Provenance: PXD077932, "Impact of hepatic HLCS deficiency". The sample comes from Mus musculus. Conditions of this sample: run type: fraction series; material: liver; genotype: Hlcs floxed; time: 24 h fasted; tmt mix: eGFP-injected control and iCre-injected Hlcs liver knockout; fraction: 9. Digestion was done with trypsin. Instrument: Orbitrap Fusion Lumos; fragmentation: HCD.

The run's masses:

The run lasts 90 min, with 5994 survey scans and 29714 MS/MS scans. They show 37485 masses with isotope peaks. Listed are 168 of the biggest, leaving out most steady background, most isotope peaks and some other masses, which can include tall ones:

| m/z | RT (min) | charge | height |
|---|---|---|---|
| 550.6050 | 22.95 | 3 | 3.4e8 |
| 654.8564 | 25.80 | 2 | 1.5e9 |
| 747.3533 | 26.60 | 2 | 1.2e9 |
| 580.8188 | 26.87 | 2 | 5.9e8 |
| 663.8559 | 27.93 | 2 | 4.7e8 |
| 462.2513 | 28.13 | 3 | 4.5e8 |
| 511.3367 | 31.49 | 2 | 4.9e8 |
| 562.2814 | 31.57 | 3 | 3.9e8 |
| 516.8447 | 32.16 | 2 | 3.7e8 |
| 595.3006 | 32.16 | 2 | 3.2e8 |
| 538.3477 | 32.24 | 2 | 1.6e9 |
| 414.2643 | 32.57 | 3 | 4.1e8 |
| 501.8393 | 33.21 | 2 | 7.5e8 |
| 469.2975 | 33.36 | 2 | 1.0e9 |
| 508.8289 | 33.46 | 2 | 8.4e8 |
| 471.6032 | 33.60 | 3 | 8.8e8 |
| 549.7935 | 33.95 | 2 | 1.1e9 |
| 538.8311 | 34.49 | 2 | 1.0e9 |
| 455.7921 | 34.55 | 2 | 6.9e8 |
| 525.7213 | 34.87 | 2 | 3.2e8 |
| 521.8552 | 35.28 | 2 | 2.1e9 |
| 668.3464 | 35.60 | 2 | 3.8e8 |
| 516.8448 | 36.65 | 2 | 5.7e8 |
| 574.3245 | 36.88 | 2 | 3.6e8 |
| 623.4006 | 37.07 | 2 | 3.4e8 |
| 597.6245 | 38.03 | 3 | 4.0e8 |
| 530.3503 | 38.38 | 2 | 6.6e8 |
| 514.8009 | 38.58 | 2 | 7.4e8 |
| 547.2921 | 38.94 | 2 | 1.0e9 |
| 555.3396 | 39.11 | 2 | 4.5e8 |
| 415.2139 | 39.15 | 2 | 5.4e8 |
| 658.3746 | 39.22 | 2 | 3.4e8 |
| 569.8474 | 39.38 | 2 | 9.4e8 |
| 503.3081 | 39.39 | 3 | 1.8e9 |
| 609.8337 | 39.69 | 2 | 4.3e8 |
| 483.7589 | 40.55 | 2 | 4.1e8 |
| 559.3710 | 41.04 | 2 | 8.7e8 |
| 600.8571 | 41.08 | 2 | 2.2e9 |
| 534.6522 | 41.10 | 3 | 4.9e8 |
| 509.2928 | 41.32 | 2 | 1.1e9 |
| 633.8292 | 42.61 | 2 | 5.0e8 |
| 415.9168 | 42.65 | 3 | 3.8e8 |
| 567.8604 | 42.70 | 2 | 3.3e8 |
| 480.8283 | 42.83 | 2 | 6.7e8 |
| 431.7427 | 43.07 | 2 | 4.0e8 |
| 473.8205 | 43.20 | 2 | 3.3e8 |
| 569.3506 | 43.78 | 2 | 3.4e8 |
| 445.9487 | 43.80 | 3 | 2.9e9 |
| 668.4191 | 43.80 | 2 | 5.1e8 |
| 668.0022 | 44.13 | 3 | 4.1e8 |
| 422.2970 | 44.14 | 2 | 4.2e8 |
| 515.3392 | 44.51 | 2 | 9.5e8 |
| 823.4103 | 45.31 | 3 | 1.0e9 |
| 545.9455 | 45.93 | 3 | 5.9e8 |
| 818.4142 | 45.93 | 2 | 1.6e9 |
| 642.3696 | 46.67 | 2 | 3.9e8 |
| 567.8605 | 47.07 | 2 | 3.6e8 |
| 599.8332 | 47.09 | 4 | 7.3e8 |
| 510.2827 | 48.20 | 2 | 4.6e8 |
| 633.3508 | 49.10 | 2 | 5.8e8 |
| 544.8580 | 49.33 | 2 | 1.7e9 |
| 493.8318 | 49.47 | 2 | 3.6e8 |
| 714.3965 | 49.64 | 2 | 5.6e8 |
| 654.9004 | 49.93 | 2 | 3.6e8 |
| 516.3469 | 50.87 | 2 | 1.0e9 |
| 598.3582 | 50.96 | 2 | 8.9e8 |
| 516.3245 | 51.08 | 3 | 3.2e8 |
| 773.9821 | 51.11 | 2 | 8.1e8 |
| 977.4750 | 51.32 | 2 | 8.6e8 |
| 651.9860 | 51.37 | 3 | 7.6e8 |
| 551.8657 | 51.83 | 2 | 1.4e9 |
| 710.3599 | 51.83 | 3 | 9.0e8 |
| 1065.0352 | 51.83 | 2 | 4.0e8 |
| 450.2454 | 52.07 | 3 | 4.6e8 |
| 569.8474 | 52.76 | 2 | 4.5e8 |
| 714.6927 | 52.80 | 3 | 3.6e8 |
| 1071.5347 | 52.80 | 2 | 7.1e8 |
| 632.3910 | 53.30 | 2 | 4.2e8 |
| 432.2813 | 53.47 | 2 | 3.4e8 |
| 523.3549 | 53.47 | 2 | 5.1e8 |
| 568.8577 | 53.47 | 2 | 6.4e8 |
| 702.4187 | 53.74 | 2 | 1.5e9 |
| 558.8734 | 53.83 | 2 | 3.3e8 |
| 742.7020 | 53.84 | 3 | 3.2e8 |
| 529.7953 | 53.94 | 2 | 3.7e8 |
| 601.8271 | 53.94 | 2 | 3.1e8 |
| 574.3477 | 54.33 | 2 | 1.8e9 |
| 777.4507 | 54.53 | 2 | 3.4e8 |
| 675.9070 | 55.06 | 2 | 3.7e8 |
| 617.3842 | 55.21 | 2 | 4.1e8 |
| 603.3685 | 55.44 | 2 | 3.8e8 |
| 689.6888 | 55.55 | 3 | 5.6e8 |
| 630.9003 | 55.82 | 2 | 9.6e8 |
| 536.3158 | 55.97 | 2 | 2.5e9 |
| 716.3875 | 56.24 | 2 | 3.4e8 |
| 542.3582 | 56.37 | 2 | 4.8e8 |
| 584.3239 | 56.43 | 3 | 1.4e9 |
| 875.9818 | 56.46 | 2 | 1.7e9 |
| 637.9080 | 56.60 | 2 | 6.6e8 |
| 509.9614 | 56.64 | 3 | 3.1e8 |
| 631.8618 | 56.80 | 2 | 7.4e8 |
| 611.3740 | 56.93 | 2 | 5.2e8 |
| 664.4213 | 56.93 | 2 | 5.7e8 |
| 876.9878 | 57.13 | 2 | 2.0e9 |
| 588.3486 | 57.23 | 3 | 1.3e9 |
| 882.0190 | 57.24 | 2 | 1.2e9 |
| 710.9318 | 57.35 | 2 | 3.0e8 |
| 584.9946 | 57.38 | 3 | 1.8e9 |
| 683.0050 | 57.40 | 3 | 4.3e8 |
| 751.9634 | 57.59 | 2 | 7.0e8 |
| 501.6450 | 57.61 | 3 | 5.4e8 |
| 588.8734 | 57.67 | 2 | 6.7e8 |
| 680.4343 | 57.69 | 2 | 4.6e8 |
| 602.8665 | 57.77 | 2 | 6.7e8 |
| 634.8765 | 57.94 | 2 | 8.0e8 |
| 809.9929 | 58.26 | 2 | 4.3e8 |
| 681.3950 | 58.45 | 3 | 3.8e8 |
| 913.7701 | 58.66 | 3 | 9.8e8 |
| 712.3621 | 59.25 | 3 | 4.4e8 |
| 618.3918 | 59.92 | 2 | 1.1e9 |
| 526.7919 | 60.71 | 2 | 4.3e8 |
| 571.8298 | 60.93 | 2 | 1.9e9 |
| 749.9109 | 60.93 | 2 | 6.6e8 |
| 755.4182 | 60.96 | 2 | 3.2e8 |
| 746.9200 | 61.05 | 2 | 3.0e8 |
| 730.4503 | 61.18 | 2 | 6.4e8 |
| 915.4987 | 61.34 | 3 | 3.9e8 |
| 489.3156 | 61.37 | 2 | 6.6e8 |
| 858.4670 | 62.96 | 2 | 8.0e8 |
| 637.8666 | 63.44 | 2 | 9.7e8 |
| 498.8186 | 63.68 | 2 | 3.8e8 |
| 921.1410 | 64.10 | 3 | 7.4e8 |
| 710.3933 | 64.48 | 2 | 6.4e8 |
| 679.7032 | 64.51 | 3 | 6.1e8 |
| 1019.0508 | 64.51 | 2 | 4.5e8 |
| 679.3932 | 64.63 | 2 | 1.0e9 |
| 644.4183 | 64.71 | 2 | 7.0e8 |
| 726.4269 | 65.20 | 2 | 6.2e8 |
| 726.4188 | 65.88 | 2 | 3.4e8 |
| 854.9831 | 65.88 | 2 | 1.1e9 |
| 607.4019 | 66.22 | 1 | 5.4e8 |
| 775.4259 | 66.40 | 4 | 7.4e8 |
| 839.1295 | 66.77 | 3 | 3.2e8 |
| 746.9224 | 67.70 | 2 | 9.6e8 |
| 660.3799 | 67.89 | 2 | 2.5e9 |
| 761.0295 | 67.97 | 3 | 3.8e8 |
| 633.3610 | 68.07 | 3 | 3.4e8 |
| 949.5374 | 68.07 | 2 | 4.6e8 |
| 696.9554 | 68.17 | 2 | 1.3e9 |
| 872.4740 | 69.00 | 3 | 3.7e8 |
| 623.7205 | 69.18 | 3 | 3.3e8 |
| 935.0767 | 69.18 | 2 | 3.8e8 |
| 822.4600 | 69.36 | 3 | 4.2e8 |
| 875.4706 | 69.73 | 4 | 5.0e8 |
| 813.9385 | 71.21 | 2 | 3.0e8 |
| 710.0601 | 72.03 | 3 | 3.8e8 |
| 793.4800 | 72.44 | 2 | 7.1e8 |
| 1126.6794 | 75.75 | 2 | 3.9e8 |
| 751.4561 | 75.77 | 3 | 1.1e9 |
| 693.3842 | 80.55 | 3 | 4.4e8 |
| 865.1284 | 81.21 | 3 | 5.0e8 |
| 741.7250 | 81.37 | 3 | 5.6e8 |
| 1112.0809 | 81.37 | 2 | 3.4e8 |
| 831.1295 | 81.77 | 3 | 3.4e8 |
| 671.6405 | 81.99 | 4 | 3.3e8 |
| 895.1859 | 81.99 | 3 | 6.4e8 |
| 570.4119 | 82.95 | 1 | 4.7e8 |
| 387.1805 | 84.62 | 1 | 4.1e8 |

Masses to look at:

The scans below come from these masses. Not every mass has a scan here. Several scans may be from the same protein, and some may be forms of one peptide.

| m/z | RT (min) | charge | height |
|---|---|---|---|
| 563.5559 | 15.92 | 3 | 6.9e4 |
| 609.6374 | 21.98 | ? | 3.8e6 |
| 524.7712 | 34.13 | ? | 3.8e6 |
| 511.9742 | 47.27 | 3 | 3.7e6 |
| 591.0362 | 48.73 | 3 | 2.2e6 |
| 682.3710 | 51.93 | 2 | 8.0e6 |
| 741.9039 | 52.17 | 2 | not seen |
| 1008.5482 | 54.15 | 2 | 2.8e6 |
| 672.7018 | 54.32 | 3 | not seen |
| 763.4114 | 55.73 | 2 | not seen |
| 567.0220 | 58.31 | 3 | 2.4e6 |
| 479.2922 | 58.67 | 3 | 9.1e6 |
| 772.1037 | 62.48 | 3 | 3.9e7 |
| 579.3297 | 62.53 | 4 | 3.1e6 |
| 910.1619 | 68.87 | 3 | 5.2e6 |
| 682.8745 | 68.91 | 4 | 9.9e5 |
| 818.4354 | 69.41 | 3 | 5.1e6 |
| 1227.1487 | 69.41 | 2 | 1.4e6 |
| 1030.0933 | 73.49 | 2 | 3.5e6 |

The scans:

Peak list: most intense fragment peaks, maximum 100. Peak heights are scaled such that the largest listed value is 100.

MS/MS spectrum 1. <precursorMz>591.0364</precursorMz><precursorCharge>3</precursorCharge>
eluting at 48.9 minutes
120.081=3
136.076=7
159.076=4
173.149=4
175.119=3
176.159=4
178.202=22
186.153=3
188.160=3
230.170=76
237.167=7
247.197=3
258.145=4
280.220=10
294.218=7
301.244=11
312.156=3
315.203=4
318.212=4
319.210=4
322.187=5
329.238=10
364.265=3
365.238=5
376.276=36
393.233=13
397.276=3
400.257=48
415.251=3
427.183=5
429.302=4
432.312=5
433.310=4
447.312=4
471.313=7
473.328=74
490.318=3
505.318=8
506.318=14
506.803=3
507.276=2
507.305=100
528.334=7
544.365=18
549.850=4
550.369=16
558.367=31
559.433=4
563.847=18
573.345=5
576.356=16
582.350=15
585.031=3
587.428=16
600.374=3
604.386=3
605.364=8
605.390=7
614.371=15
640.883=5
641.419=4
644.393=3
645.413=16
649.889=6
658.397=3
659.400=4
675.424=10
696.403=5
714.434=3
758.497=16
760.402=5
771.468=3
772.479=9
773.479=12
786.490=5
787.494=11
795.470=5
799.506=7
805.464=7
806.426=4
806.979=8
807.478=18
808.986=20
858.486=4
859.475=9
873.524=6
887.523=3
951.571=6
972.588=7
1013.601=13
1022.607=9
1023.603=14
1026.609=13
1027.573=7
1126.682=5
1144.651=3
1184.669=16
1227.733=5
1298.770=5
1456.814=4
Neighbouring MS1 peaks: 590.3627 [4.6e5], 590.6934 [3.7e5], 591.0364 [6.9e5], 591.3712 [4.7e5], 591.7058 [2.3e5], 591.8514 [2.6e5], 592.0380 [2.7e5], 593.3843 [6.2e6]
Fragment annotation: 376.276 [y1+], 473.328 [y2+], 237.167 [y2++], 544.365 [y3+], 645.413 [y4+], 758.497 [y5+], 873.524 [y6+], 972.588 [y7+], 1184.669 [y9+], 587.428 [b1+], 294.218 [b1++], 799.506 [b3+], 400.257 [b3++], 1013.601 [b5+], 507.305 [b5++], 1126.682 [b6+], 563.847 [b6++], 1227.733 [b7+], 614.371 [b7++], 1298.770 [b8+], 649.889 [b8++], 605.364 [b7-H2O++], 640.883 [b8-H2O++], 559.433 [a1+], 585.031 [precursor-H2O+++], 312.156 [int PDV], 427.183 [int PDVD], 230.170 [whole tag]
Peptide: (+229.16)-K(+229.16)PDVDITAPK(+229.16) 99%
From: AHNAK nucleoprotein (Ahnak, E9Q616)

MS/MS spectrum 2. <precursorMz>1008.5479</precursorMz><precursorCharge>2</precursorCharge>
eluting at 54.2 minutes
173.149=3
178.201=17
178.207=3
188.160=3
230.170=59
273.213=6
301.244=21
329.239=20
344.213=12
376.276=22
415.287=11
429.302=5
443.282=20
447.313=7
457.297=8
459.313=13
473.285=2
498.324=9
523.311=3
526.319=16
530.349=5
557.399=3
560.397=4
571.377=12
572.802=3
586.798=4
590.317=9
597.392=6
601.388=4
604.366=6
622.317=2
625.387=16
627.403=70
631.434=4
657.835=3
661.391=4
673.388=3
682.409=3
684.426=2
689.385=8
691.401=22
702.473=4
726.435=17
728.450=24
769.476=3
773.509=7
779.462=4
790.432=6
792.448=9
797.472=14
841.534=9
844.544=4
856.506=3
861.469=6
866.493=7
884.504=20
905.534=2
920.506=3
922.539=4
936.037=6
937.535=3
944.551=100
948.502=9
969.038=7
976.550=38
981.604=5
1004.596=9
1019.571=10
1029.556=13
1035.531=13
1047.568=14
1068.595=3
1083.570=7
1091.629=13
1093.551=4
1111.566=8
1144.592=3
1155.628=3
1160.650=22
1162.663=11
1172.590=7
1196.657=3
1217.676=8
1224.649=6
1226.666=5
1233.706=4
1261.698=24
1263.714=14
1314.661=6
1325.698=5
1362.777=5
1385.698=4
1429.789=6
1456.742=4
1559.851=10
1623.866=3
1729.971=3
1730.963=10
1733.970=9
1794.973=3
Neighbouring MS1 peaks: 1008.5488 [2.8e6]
Fragment annotation: 376.276 [y1+], 523.311 [y2+], 691.401 [y4+], 792.448 [y5+], 905.534 [y6+], 1068.595 [y7+], 1155.628 [y8+], 1226.666 [y9+], 329.239 [b1+], 443.282 [b2+], 590.317 [b3+], 689.385 [b4+], 790.432 [b5+], 861.469 [b6+], 948.502 [b7+], 1111.566 [b8+], 1224.649 [b9+], 1325.698 [b10+], 459.313 [y2-CH4SO+], 530.349 [y3-CH4SO+], 627.403 [y4-CH4SO+], 673.388 [y4-H2O+], 728.450 [y5-CH4SO+], 841.534 [y6-CH4SO+], 1004.596 [y7-CH4SO+], 1091.629 [y8-CH4SO+], 1162.663 [y9-CH4SO+], 1263.714 [y10-CH4SO+], 1362.777 [y11-CH4SO+], 1623.866 [y13-CH4SO+], 526.319 [b3-CH4SO+], 625.387 [b4-CH4SO+], 726.435 [b5-CH4SO+], 797.472 [b6-CH4SO+], 884.504 [b7-CH4SO+], 1047.568 [b8-CH4SO+], 1093.551 [b8-H2O+], 1160.650 [b9-CH4SO+], 1261.698 [b10-CH4SO+], 1429.789 [b12-CH4SO+], 301.244 [a1+], 415.287 [a2+], 661.391 [a4+], 920.506 [a7+], 1083.570 [a8+], 1196.657 [a9+], 976.550 [precursor-CH4SO++], 230.170 [whole tag]
Peptide: (+229.16)-VNM(+15.99)VTASYITPAM(+15.99)K(+229.16) 99%
From: Alpha-aminoadipic semialdehyde synthase, mitochondrial (Aass, Q99K67)

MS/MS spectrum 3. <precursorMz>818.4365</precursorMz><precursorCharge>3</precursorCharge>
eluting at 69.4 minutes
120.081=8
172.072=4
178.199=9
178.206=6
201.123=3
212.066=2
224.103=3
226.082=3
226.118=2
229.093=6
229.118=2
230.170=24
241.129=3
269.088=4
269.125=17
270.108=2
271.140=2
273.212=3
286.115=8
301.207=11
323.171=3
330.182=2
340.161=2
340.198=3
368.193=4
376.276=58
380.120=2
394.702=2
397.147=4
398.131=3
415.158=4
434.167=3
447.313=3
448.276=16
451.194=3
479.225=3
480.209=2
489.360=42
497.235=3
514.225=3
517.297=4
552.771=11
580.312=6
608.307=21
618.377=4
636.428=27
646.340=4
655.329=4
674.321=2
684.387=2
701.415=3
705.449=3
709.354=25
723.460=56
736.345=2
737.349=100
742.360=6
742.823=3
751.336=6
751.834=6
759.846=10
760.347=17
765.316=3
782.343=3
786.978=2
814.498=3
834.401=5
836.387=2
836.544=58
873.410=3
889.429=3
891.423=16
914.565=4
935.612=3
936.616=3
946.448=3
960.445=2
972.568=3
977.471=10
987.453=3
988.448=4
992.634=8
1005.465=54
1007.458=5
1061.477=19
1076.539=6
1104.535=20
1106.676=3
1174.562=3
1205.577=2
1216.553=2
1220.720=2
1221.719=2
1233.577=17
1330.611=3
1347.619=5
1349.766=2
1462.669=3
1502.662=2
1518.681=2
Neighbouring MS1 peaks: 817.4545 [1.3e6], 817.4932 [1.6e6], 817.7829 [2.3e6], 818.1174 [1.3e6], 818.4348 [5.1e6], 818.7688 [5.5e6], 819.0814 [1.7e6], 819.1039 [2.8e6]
Fragment annotation: 376.276 [y1+], 489.360 [y2+], 636.428 [y3+], 723.460 [y4+], 836.544 [y5+], 935.612 [y6+], 992.634 [y7+], 1106.676 [y8+], 1220.720 [y9+], 1349.766 [y10+], 301.207 [b1+], 448.276 [b2+], 608.307 [b3+], 737.349 [b4+], 834.401 [b5+], 891.423 [b6+], 1005.465 [b7+], 1104.535 [b8+], 1233.577 [b9+], 1347.619 [b10+], 1518.681 [b12+], 705.449 [y4-H2O+], 873.410 [b6-H2O+], 987.453 [b7-H2O+], 988.448 [b7-NH3+], 1216.553 [b9-NH3+], 273.212 [a1+], 580.312 [a3+], 709.354 [a4+], 977.471 [a7+], 1076.539 [a8+], 1205.577 [a9+], 172.072 [int GN], 201.123 [int LS], 229.093 [int NN], 229.118 [int VE], 269.125 [int PGN], 271.140 [int GNV], 286.115 [int NNG], 368.193 [int PGNV], 415.158 [int ENNG], 497.235 [int PGNVE], 120.081 [imm F], 230.170 [whole tag], 936.616 [y6+ M+1], 1221.719 [y9+ M+1]
Peptide: (+229.16)-AFC(+57.02)EPGNVENNGVLSFIK(+229.16) 99%
From: Tyrosine--tRNA ligase, cytoplasmic (Yars1, Q91WQ3)
Likely co-fragmented peptide: (+229.16)-YFDSFGDLSSASAIM(+15.99)GNAK(+229.16)/3 at m/z 819.08, with 447.313 [y2+], 618.377 [y4+], 655.329 [b3+], 742.360 [b4+], 889.429 [b5+], 946.448 [b6+], 1061.477 [b7+], 1174.562 [b8+]

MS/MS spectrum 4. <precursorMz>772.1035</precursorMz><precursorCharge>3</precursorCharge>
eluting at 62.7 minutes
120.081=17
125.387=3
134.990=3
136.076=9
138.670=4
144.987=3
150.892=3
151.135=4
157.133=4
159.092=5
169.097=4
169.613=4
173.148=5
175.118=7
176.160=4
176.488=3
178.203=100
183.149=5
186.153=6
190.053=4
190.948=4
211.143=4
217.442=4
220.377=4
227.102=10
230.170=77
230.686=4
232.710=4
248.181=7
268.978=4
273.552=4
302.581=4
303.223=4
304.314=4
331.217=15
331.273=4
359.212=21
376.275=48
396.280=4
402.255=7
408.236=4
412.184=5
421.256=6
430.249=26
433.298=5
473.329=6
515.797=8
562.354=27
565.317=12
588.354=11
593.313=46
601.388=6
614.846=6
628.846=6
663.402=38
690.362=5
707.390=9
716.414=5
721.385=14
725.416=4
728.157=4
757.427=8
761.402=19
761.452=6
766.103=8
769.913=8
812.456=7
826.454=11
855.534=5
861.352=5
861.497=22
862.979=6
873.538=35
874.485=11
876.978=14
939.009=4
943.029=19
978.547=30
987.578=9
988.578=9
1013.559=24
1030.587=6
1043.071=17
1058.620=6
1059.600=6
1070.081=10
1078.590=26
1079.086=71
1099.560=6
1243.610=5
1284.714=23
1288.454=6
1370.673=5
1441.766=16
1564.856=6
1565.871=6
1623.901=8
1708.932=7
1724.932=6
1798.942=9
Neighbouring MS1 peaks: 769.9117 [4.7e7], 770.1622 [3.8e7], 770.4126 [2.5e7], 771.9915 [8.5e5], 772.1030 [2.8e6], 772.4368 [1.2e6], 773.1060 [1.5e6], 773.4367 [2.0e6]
Fragment annotation: 376.275 [y1+], 562.354 [y2+], 663.402 [y3+], 873.538 [y5+], 987.578 [y6+], 1058.620 [y7+], 1284.714 [y9+], 861.497 [y13++], 943.029 [y14++], 978.547 [y15++], 359.212 [b1+], 430.249 [b2+], 593.313 [b3+], 690.362 [b4+], 761.402 [b5+], 874.485 [b6+], 1030.587 [b7+], 515.797 [b7++], 628.846 [b9++], 1441.766 [b11+], 721.385 [b11++], 769.913 [b12++], 826.454 [b13++], 876.978 [b14++], 855.534 [y5-H2O+], 1013.559 [b7-NH3+], 331.217 [a1+], 402.255 [a2+], 565.317 [a3+], 766.103 [precursor-H2O+++], 169.097 [int PA], 183.149 [int PL-CO], 211.143 [int PL], 227.102 [int PE], 412.184 [int PEAN], 136.076 [imm Y], 159.092 [imm W], 230.170 [whole tag], 988.578 [y6+ M+1]
Peptide: (+229.16)-EAYPALRPEANPLTWK(+229.16) 99%
From: Alpha-aminoadipic semialdehyde synthase, mitochondrial (Aass, Q99K67)

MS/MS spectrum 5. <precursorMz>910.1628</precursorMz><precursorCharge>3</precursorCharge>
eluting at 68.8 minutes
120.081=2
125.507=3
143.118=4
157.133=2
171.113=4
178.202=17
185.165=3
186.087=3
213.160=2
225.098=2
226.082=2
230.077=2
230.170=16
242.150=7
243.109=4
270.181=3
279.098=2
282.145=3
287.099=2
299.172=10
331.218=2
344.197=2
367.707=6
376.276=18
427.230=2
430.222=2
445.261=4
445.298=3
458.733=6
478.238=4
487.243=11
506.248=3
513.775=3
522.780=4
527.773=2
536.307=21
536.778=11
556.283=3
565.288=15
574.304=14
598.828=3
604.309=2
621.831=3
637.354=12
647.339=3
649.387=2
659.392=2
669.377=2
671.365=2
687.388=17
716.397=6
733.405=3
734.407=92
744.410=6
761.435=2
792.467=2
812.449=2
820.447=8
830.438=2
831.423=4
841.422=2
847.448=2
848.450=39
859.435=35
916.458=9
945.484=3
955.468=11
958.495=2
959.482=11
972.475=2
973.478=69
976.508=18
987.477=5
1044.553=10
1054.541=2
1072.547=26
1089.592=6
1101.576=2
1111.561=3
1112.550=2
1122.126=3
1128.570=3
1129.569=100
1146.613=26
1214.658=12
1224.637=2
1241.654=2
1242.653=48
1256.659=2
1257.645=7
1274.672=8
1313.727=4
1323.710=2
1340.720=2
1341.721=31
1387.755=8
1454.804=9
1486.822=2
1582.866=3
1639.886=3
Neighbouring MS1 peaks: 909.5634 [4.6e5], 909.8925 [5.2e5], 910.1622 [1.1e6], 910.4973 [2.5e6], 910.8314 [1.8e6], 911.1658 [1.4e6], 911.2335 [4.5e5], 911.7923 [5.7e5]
Fragment annotation: 376.276 [y1+], 536.307 [y2+], 637.354 [y3+], 734.407 [y4+], 367.707 [y4++], 848.450 [y5+], 976.508 [y6+], 1089.592 [y7+], 1146.613 [y8+], 1274.672 [y9+], 1387.755 [y10+], 1486.822 [y11+], 331.218 [b1+], 445.261 [b2+], 574.304 [b3+], 687.388 [b4+], 744.410 [b5+], 859.435 [b6+], 916.458 [b7+], 973.478 [b8+], 1072.547 [b9+], 1129.569 [b10+], 1242.653 [b11+], 1341.721 [b12+], 1454.804 [b13+], 1582.866 [b14+], 1639.886 [b15+], 716.397 [y4-H2O+], 830.438 [y5-H2O+], 831.423 [y5-NH3+], 958.495 [y6-H2O+], 959.482 [y6-NH3+], 1256.659 [y9-H2O+], 1257.645 [y9-NH3+], 669.377 [b4-H2O+], 841.422 [b6-H2O+], 955.468 [b8-H2O+], 1054.541 [b9-H2O+], 1111.561 [b10-H2O+], 1112.550 [b10-NH3+], 1224.637 [b11-H2O+], 1323.710 [b12-H2O+], 659.392 [a4+], 945.484 [a8+], 1044.553 [a9+], 1101.576 [a10+], 1214.658 [a11+], 1313.727 [a12+], 143.118 [int LG-CO], 171.113 [int LG], 185.165 [int LV-CO], 186.087 [int QG], 213.160 [int LV], 230.077 [int GDG], 242.150 [int LQ], 243.109 [int QN], 270.181 [int VGL], 287.099 [int GDGG], 299.172 [int LQG], 427.230 [int QGLQ], 230.170 [whole tag]
Peptide: (+229.16)-TNELGDGGVGLVLQGLQNPTC(+57.02)K(+229.16) 99%
From: Ribonuclease inhibitor (Rnh1, Q91VI7)

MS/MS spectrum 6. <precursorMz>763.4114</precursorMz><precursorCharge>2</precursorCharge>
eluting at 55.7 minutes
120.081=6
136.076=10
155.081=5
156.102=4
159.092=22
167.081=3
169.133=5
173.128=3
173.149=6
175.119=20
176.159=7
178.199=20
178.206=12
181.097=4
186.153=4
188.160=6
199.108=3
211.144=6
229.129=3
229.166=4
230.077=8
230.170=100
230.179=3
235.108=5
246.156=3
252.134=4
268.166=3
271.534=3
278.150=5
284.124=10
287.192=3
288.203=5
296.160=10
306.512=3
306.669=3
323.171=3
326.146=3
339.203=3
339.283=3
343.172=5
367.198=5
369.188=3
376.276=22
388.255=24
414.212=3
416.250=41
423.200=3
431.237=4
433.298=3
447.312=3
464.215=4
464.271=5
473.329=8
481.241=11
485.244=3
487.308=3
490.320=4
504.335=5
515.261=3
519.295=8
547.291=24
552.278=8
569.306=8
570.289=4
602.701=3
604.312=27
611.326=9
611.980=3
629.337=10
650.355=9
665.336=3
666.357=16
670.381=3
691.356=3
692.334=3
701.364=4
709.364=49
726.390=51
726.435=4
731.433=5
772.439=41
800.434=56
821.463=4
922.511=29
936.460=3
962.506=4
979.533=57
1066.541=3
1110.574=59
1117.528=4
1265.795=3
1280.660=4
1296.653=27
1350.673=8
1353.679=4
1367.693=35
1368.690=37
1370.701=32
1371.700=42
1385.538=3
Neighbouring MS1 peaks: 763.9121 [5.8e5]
Fragment annotation: 175.119 [y1+], 246.156 [y2+], 431.237 [y4+], 629.337 [y6+], 726.390 [y7+], 922.511 [y9+], 979.533 [y10+], 1110.574 [y11+], 416.250 [b1+], 547.291 [b2+], 604.312 [b3+], 701.364 [b4+], 800.434 [b5+], 1280.660 [b10+], 229.129 [y2-NH3+], 343.172 [y3-NH3+], 414.212 [y4-NH3+], 515.261 [y5-NH3+], 611.326 [y6-H2O+], 709.364 [y7-NH3+], 962.506 [y10-NH3+], 388.255 [a1+], 519.295 [a2+], 772.439 [a5+], 155.081 [int GP], 181.097 [int PT-H2O], 199.108 [int PT], 278.150 [int PPT-H2O], 296.160 [int PPT], 367.198 [int PPTA], 481.241 [int PPTAN], 552.278 [int PPTANA], 159.092 [imm W], 230.170 [whole tag]
Peptide: (+229.16)-WMGPVPPTANAR 99%
From: Glutathione S-transferase kappa 1 (Gstk1, Q9DCM2)

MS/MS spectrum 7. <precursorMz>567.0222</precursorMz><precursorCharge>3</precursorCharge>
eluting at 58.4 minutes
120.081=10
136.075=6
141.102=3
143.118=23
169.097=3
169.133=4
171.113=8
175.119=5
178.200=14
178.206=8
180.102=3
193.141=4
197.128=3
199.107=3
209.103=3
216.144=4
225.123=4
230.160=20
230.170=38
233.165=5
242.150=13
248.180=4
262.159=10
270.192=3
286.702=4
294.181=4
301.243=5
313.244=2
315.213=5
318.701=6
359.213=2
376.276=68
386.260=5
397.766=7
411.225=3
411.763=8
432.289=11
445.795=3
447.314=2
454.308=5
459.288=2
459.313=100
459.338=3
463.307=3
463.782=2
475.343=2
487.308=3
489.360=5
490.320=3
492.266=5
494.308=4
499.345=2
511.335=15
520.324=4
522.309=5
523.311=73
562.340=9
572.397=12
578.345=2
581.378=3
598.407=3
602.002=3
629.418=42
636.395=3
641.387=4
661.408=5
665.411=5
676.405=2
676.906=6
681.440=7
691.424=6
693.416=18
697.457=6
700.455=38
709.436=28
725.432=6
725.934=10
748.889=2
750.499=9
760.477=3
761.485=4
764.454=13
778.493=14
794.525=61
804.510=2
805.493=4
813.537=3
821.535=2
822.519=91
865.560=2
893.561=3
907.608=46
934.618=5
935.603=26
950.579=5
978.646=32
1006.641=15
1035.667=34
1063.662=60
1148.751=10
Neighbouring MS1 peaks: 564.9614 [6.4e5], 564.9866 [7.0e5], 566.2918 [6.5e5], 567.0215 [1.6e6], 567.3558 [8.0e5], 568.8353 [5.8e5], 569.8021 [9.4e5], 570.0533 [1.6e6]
Fragment annotation: 376.276 [y1+], 523.311 [y2+], 262.159 [y2++], 636.395 [y3+], 318.701 [y3++], 693.416 [y4+], 764.454 [y5+], 242.150 [b2+], 511.335 [b4+], 709.436 [b6+], 822.519 [b7+], 411.763 [b7++], 935.603 [b8+], 1006.641 [b9+], 1063.662 [b10+], 459.313 [y2-CH4SO+], 230.160 [y2-CH4SO++], 572.397 [y3-CH4SO+], 286.702 [y3-CH4SO++], 629.418 [y4-CH4SO+], 700.455 [y5-CH4SO+], 813.537 [y6-CH4SO+], 225.123 [b2-NH3+], 494.308 [b4-NH3+], 691.424 [b6-H2O+], 804.510 [b7-H2O+], 805.493 [b7-NH3+], 681.440 [a6+], 794.525 [a7+], 907.608 [a8+], 978.646 [a9+], 1035.667 [a10+], 230.170 [whole tag]
Peptide: LQLRPTLIAGIM(+15.99)K(+229.16) 99%
From: Glutathione S-transferase kappa 1 (Gstk1, Q9DCM2)

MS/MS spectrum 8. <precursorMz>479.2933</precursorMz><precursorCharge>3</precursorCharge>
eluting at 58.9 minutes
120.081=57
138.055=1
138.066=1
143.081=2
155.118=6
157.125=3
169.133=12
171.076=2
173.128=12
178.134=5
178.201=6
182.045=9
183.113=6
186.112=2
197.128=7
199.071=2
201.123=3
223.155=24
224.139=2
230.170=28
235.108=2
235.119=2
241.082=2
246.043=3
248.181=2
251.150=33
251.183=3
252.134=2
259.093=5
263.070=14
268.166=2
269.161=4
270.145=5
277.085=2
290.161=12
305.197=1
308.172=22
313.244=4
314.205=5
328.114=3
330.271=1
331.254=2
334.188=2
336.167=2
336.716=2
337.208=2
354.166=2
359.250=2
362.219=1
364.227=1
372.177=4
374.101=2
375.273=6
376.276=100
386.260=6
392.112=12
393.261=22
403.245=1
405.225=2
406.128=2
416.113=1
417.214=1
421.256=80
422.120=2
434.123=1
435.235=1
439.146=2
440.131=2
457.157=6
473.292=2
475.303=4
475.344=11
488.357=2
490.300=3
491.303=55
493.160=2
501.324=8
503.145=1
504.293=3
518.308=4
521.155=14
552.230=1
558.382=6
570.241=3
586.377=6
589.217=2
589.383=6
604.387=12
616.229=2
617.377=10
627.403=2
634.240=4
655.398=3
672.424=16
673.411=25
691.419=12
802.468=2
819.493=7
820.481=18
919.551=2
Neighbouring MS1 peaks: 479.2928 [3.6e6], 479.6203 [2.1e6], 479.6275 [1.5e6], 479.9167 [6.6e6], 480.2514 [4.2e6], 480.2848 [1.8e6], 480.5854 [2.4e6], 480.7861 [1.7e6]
Fragment annotation: nothing assigned
Peptide: unassigned

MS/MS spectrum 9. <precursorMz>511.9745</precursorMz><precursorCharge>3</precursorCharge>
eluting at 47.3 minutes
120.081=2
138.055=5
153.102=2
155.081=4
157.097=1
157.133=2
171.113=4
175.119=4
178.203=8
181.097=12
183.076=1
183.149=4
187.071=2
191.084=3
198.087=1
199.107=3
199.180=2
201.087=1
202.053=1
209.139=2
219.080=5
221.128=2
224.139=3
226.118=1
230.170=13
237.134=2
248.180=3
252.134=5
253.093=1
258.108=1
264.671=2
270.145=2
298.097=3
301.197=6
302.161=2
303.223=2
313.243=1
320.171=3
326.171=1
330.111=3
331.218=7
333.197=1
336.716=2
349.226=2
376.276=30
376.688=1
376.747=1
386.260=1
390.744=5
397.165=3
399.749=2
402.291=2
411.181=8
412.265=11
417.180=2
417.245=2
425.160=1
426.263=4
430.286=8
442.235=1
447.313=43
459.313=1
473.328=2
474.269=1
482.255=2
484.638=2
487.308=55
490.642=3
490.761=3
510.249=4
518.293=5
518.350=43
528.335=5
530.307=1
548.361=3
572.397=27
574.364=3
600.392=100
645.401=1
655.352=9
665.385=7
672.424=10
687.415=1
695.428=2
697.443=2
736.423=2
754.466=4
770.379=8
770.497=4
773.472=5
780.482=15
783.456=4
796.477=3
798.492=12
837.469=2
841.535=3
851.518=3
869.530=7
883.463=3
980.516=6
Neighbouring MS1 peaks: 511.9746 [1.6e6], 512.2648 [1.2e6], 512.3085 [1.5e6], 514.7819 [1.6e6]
Fragment annotation: 376.276 [y1+], 447.313 [y2+], 518.350 [y3+], 665.385 [y4+], 333.197 [y4++], 736.423 [y5+], 837.469 [y6+], 331.218 [b1+], 430.286 [b2+], 487.308 [b3+], 600.392 [b4+], 697.443 [b5+], 798.492 [b6+], 869.530 [b7+], 301.197 [y4-CH4SO++], 672.424 [y5-CH4SO+], 773.472 [y6-CH4SO+], 780.482 [b6-H2O+], 851.518 [b7-H2O+], 303.223 [a1+], 402.291 [a2+], 459.313 [a3+], 572.397 [a4+], 770.497 [a6+], 841.535 [a7+], 490.642 [precursor-CH4SO+++], 157.097 [int VG], 171.113 [int GL], 181.097 [int PT-H2O], 191.084 [int AM(+15.99)-CO], 199.107 [int PT], 219.080 [int AM(+15.99)], 252.134 [int PTA-H2O], 270.145 [int PTA], 417.180 [int PTAM(+15.99)], 230.170 [whole tag]
Peptide: (+229.16)-TVGLPTAM(+15.99)AAK(+229.16) 99%
From: Alpha-aminoadipic semialdehyde synthase, mitochondrial (Aass, Q99K67)

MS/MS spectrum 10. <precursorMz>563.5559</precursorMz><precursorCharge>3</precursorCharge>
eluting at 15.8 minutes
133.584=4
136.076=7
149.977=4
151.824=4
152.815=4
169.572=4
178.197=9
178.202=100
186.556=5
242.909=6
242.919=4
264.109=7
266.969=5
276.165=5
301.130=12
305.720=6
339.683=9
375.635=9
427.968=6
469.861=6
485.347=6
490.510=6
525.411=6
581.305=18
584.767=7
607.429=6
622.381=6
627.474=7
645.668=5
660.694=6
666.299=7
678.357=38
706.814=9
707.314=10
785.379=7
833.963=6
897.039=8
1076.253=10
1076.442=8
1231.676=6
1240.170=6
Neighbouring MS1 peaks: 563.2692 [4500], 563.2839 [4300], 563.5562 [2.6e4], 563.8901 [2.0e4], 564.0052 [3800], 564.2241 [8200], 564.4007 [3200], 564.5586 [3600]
Fragment annotation: nothing assigned
Peptide: unassigned

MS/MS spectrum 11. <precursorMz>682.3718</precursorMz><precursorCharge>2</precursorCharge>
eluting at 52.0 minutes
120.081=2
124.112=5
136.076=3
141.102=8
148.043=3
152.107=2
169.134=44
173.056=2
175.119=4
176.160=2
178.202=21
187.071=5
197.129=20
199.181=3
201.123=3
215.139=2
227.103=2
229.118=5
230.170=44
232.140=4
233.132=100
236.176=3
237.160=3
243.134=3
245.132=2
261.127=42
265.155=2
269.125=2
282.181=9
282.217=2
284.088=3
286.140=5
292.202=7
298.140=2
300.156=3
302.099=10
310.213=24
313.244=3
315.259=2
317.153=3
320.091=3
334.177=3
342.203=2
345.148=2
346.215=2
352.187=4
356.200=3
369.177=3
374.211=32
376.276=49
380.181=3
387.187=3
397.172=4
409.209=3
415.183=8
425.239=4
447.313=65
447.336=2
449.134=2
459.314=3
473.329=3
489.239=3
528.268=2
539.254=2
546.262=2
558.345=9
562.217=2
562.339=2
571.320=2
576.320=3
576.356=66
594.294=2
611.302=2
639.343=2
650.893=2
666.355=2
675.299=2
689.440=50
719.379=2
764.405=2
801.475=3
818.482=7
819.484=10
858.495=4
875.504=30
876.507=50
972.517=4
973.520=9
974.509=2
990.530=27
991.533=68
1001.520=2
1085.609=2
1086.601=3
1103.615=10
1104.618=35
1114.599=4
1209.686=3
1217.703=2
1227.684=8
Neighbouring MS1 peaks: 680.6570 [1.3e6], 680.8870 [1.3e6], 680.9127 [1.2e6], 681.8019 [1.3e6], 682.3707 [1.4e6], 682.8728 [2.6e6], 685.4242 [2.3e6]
Fragment annotation: 376.276 [y1+], 447.313 [y2+], 576.356 [y3+], 689.440 [y4+], 818.482 [y5+], 875.504 [y6+], 990.530 [y7+], 1103.615 [y8+], 261.127 [b2+], 374.211 [b3+], 489.239 [b4+], 546.262 [b5+], 675.299 [b6+], 558.345 [y3-H2O+], 972.517 [y7-H2O+], 1085.609 [y8-H2O+], 197.129 [b2-CH4SO+], 310.213 [b3-CH4SO+], 356.200 [b3-H2O+], 425.239 [b4-CH4SO+], 611.302 [b6-CH4SO+], 233.132 [a2+], 346.215 [a3+], 173.056 [int DG], 187.071 [int GE], 201.123 [int LD-CO], 215.139 [int EI-CO], 229.118 [int LD], 243.134 [int EI], 284.088 [int DGE-H2O], 286.140 [int LDG], 300.156 [int GEI], 302.099 [int DGE], 342.203 [int LLD], 415.183 [int LDGE], 230.170 [whole tag]
Peptide: M(+15.99)LLDGEIEAK(+229.16) 99%
From: Alpha-aminoadipic semialdehyde synthase, mitochondrial (Aass, Q99K67)

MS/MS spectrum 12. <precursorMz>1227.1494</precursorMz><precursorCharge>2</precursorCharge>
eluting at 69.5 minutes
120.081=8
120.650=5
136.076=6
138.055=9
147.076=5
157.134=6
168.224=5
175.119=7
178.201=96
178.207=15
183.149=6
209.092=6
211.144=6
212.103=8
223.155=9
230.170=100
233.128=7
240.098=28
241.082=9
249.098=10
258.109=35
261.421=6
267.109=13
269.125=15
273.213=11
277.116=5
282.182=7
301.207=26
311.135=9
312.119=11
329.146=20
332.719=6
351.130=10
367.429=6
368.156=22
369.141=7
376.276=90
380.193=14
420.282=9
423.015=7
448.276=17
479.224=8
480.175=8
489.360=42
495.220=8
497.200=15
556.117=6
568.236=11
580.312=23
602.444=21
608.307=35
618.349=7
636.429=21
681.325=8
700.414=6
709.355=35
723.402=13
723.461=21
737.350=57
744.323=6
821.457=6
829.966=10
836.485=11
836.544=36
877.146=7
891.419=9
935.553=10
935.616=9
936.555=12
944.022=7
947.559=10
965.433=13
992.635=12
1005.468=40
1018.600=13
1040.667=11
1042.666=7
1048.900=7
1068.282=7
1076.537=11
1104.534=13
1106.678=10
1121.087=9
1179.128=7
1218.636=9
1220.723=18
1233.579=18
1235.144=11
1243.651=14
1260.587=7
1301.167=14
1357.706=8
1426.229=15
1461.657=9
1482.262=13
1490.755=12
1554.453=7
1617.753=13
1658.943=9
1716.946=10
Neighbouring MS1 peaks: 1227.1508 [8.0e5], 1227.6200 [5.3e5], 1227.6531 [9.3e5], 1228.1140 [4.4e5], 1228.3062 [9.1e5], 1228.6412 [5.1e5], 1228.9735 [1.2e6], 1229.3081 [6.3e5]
Same neutral mass as scan 3, at another charge and at about the same time. Shared peaks include scan 3's y2+, y3+, y4+, y5+, y6+, y7+, y8+ and y9+.
Fragment annotation: 376.276 [y1+], 489.360 [y2+], 636.429 [y3+], 723.461 [y4+], 836.544 [y5+], 935.616 [y6+], 992.635 [y7+], 1106.678 [y8+], 1220.723 [y9+], 1716.946 [y14+], 301.207 [b1+], 448.276 [b2+], 608.307 [b3+], 737.350 [b4+], 891.419 [b6+], 1005.468 [b7+], 1104.534 [b8+], 1233.579 [b9+], 1461.657 [b11+], 1617.753 [b13+], 273.213 [a1+], 420.282 [a2+], 580.312 [a3+], 709.355 [a4+], 1076.537 [a8+], 1218.636 [precursor-NH3++], 269.125 [int PGN], 120.081 [imm F], 230.170 [whole tag]
Peptide: (+229.16)-AFC(+57.02)EPGNVENNGVLSFIK(+229.16) 99%
From: Tyrosine--tRNA ligase, cytoplasmic (Yars1, Q91WQ3)

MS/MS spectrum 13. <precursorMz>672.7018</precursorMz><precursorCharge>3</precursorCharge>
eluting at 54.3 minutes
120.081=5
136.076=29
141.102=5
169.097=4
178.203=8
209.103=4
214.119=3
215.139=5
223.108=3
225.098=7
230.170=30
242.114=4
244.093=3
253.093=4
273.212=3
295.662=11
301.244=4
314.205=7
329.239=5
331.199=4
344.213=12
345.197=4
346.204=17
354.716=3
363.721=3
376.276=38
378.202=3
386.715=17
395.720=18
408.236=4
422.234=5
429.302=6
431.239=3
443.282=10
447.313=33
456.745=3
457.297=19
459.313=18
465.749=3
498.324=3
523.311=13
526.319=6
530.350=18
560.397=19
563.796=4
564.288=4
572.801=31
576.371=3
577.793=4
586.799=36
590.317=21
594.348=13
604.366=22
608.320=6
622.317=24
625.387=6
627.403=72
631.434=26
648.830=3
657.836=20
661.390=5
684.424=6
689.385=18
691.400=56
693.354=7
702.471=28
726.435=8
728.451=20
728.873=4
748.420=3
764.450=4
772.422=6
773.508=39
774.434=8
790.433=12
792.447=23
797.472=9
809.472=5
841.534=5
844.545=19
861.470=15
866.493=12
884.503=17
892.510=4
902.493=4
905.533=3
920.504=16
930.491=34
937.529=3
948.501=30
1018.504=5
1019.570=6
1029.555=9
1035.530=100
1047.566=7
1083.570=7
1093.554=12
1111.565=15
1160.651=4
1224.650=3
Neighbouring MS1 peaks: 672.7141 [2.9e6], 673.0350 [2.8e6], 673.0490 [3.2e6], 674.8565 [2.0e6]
The same neutral mass as scan 2, in a different charge state and at about the same time. Recurring here: scan 2's b7+, b8+, b9+, y1+, y2+, y4+, y5+ and y6+.
Fragment annotation: 376.276 [y1+], 523.311 [y2+], 594.348 [y3+], 691.400 [y4+], 346.204 [y4++], 792.447 [y5+], 905.533 [y6+], 329.239 [b1+], 443.282 [b2+], 590.317 [b3+], 689.385 [b4+], 790.433 [b5+], 861.470 [b6+], 948.501 [b7+], 1111.565 [b8+], 1224.650 [b9+], 459.313 [y2-CH4SO+], 530.350 [y3-CH4SO+], 627.403 [y4-CH4SO+], 314.205 [y4-CH4SO++], 728.451 [y5-CH4SO+], 774.434 [y5-H2O+], 841.534 [y6-CH4SO+], 526.319 [b3-CH4SO+], 625.387 [b4-CH4SO+], 726.435 [b5-CH4SO+], 772.422 [b5-H2O+], 797.472 [b6-CH4SO+], 884.503 [b7-CH4SO+], 930.491 [b7-H2O+], 1047.566 [b8-CH4SO+], 1093.554 [b8-H2O+], 1160.651 [b9-CH4SO+], 301.244 [a1+], 661.390 [a4+], 920.504 [a7+], 1083.570 [a8+], 378.202 [int YIT], 136.076 [imm Y], 230.170 [whole tag]
Peptide: (+229.16)-VNM(+15.99)VTASYITPAM(+15.99)K(+229.16) 99%
From: Alpha-aminoadipic semialdehyde synthase, mitochondrial (Aass, Q99K67)

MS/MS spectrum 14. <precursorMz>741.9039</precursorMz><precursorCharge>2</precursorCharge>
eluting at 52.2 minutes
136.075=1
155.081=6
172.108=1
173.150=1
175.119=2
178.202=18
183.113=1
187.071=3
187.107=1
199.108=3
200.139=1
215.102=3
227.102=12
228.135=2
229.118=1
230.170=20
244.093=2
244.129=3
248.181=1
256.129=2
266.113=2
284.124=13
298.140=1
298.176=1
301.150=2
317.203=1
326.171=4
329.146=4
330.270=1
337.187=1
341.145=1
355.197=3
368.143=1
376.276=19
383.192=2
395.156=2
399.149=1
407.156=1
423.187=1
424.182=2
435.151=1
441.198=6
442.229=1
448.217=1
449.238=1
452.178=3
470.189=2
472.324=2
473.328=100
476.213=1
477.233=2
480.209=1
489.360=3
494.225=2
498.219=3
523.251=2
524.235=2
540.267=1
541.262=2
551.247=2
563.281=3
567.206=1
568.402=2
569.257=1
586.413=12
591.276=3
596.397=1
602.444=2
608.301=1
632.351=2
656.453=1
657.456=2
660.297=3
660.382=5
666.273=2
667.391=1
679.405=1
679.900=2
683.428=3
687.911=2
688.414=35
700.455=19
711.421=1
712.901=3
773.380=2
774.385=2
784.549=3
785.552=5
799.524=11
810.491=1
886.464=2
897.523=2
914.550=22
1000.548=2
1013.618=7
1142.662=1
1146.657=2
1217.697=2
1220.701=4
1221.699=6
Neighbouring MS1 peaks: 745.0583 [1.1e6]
Fragment annotation: 376.276 [y1+], 473.328 [y2+], 586.413 [y3+], 700.455 [y4+], 799.524 [y5+], 914.550 [y6+], 1013.618 [y7+], 1142.662 [y8+], 187.071 [b2+], 244.093 [b3+], 341.145 [b4+], 470.189 [b5+], 569.257 [b6+], 568.402 [y3-H2O+], 683.428 [y4-NH3+], 897.523 [y6-NH3+], 1221.699 [y9-H2O+], 452.178 [b5-H2O+], 551.247 [b6-H2O+], 666.273 [b7-H2O+], 541.262 [a6+], 155.081 [int GP], 187.107 [int VD-CO], 199.108 [int PE-CO], 200.139 [int NL-CO], 215.102 [int VD], 227.102 [int PE], 228.135 [int NL], 229.118 [int EV], 266.113 [int EGP-H2O], 284.124 [int EGP], 326.171 [int PEV], 329.146 [int DVN], 383.192 [int GPEV], 441.198 [int PEVD], 442.229 [int DVNL], 540.267 [int PEVDV], 230.170 [whole tag]
Peptide: GEGPEVDVNLPK(+229.16) 99%
From: AHNAK nucleoprotein (Ahnak, E9Q616)

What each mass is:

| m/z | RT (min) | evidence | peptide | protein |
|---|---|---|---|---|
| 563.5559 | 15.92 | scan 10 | unlabelled | - |
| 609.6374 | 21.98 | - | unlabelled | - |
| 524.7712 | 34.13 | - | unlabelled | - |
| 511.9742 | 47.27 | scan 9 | (+229.16)-TVGLPTAM(+15.99)AAK(+229.16) | Aass |
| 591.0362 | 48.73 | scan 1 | (+229.16)-K(+229.16)PDVDITAPK(+229.16) | Ahnak |
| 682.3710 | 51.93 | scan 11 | M(+15.99)LLDGEIEAK(+229.16) | Aass |
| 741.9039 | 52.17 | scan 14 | GEGPEVDVNLPK(+229.16) | Ahnak |
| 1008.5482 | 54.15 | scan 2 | (+229.16)-VNM(+15.99)VTASYITPAM(+15.99)K(+229.16) | Aass |
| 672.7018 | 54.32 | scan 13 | (+229.16)-VNM(+15.99)VTASYITPAM(+15.99)K(+229.16) | Aass |
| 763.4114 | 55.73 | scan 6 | (+229.16)-WMGPVPPTANAR | Gstk1 |
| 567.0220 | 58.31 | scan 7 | LQLRPTLIAGIM(+15.99)K(+229.16) | Gstk1 |
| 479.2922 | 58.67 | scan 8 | unlabelled | - |
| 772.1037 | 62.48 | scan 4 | (+229.16)-EAYPALRPEANPLTWK(+229.16) | Aass |
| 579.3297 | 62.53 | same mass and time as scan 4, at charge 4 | (+229.16)-EAYPALRPEANPLTWK(+229.16) | Aass |
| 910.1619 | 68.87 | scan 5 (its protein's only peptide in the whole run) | (+229.16)-TNELGDGGVGLVLQGLQNPTC(+57.02)K(+229.16) | Rnh1 (rests on one peptide) |
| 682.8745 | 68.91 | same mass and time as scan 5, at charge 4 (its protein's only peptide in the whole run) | (+229.16)-TNELGDGGVGLVLQGLQNPTC(+57.02)K(+229.16) | Rnh1 (rests on one peptide) |
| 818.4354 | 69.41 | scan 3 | (+229.16)-AFC(+57.02)EPGNVENNGVLSFIK(+229.16) | Yars1 |
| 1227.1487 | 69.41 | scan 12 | (+229.16)-AFC(+57.02)EPGNVENNGVLSFIK(+229.16) | Yars1 |
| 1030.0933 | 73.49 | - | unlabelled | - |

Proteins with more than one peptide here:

- Scans 1 and 14: 2 peptides of AHNAK nucleoprotein (Ahnak, E9Q616). These scans cover residues 2893-2904 and 3103-3112 of its 5656 residues.
- Scans 2, 4, 9, 11 and 13: 4 peptides of Alpha-aminoadipic semialdehyde synthase, mitochondrial (Aass, Q99K67). These scans cover residues 571-584, 746-761 and 873-893 of its 926 residues.
- Scans 6 and 7: 2 peptides of Glutathione S-transferase kappa 1 (Gstk1, Q9DCM2). These scans cover residues 37-49 and 214-225 of its 226 residues.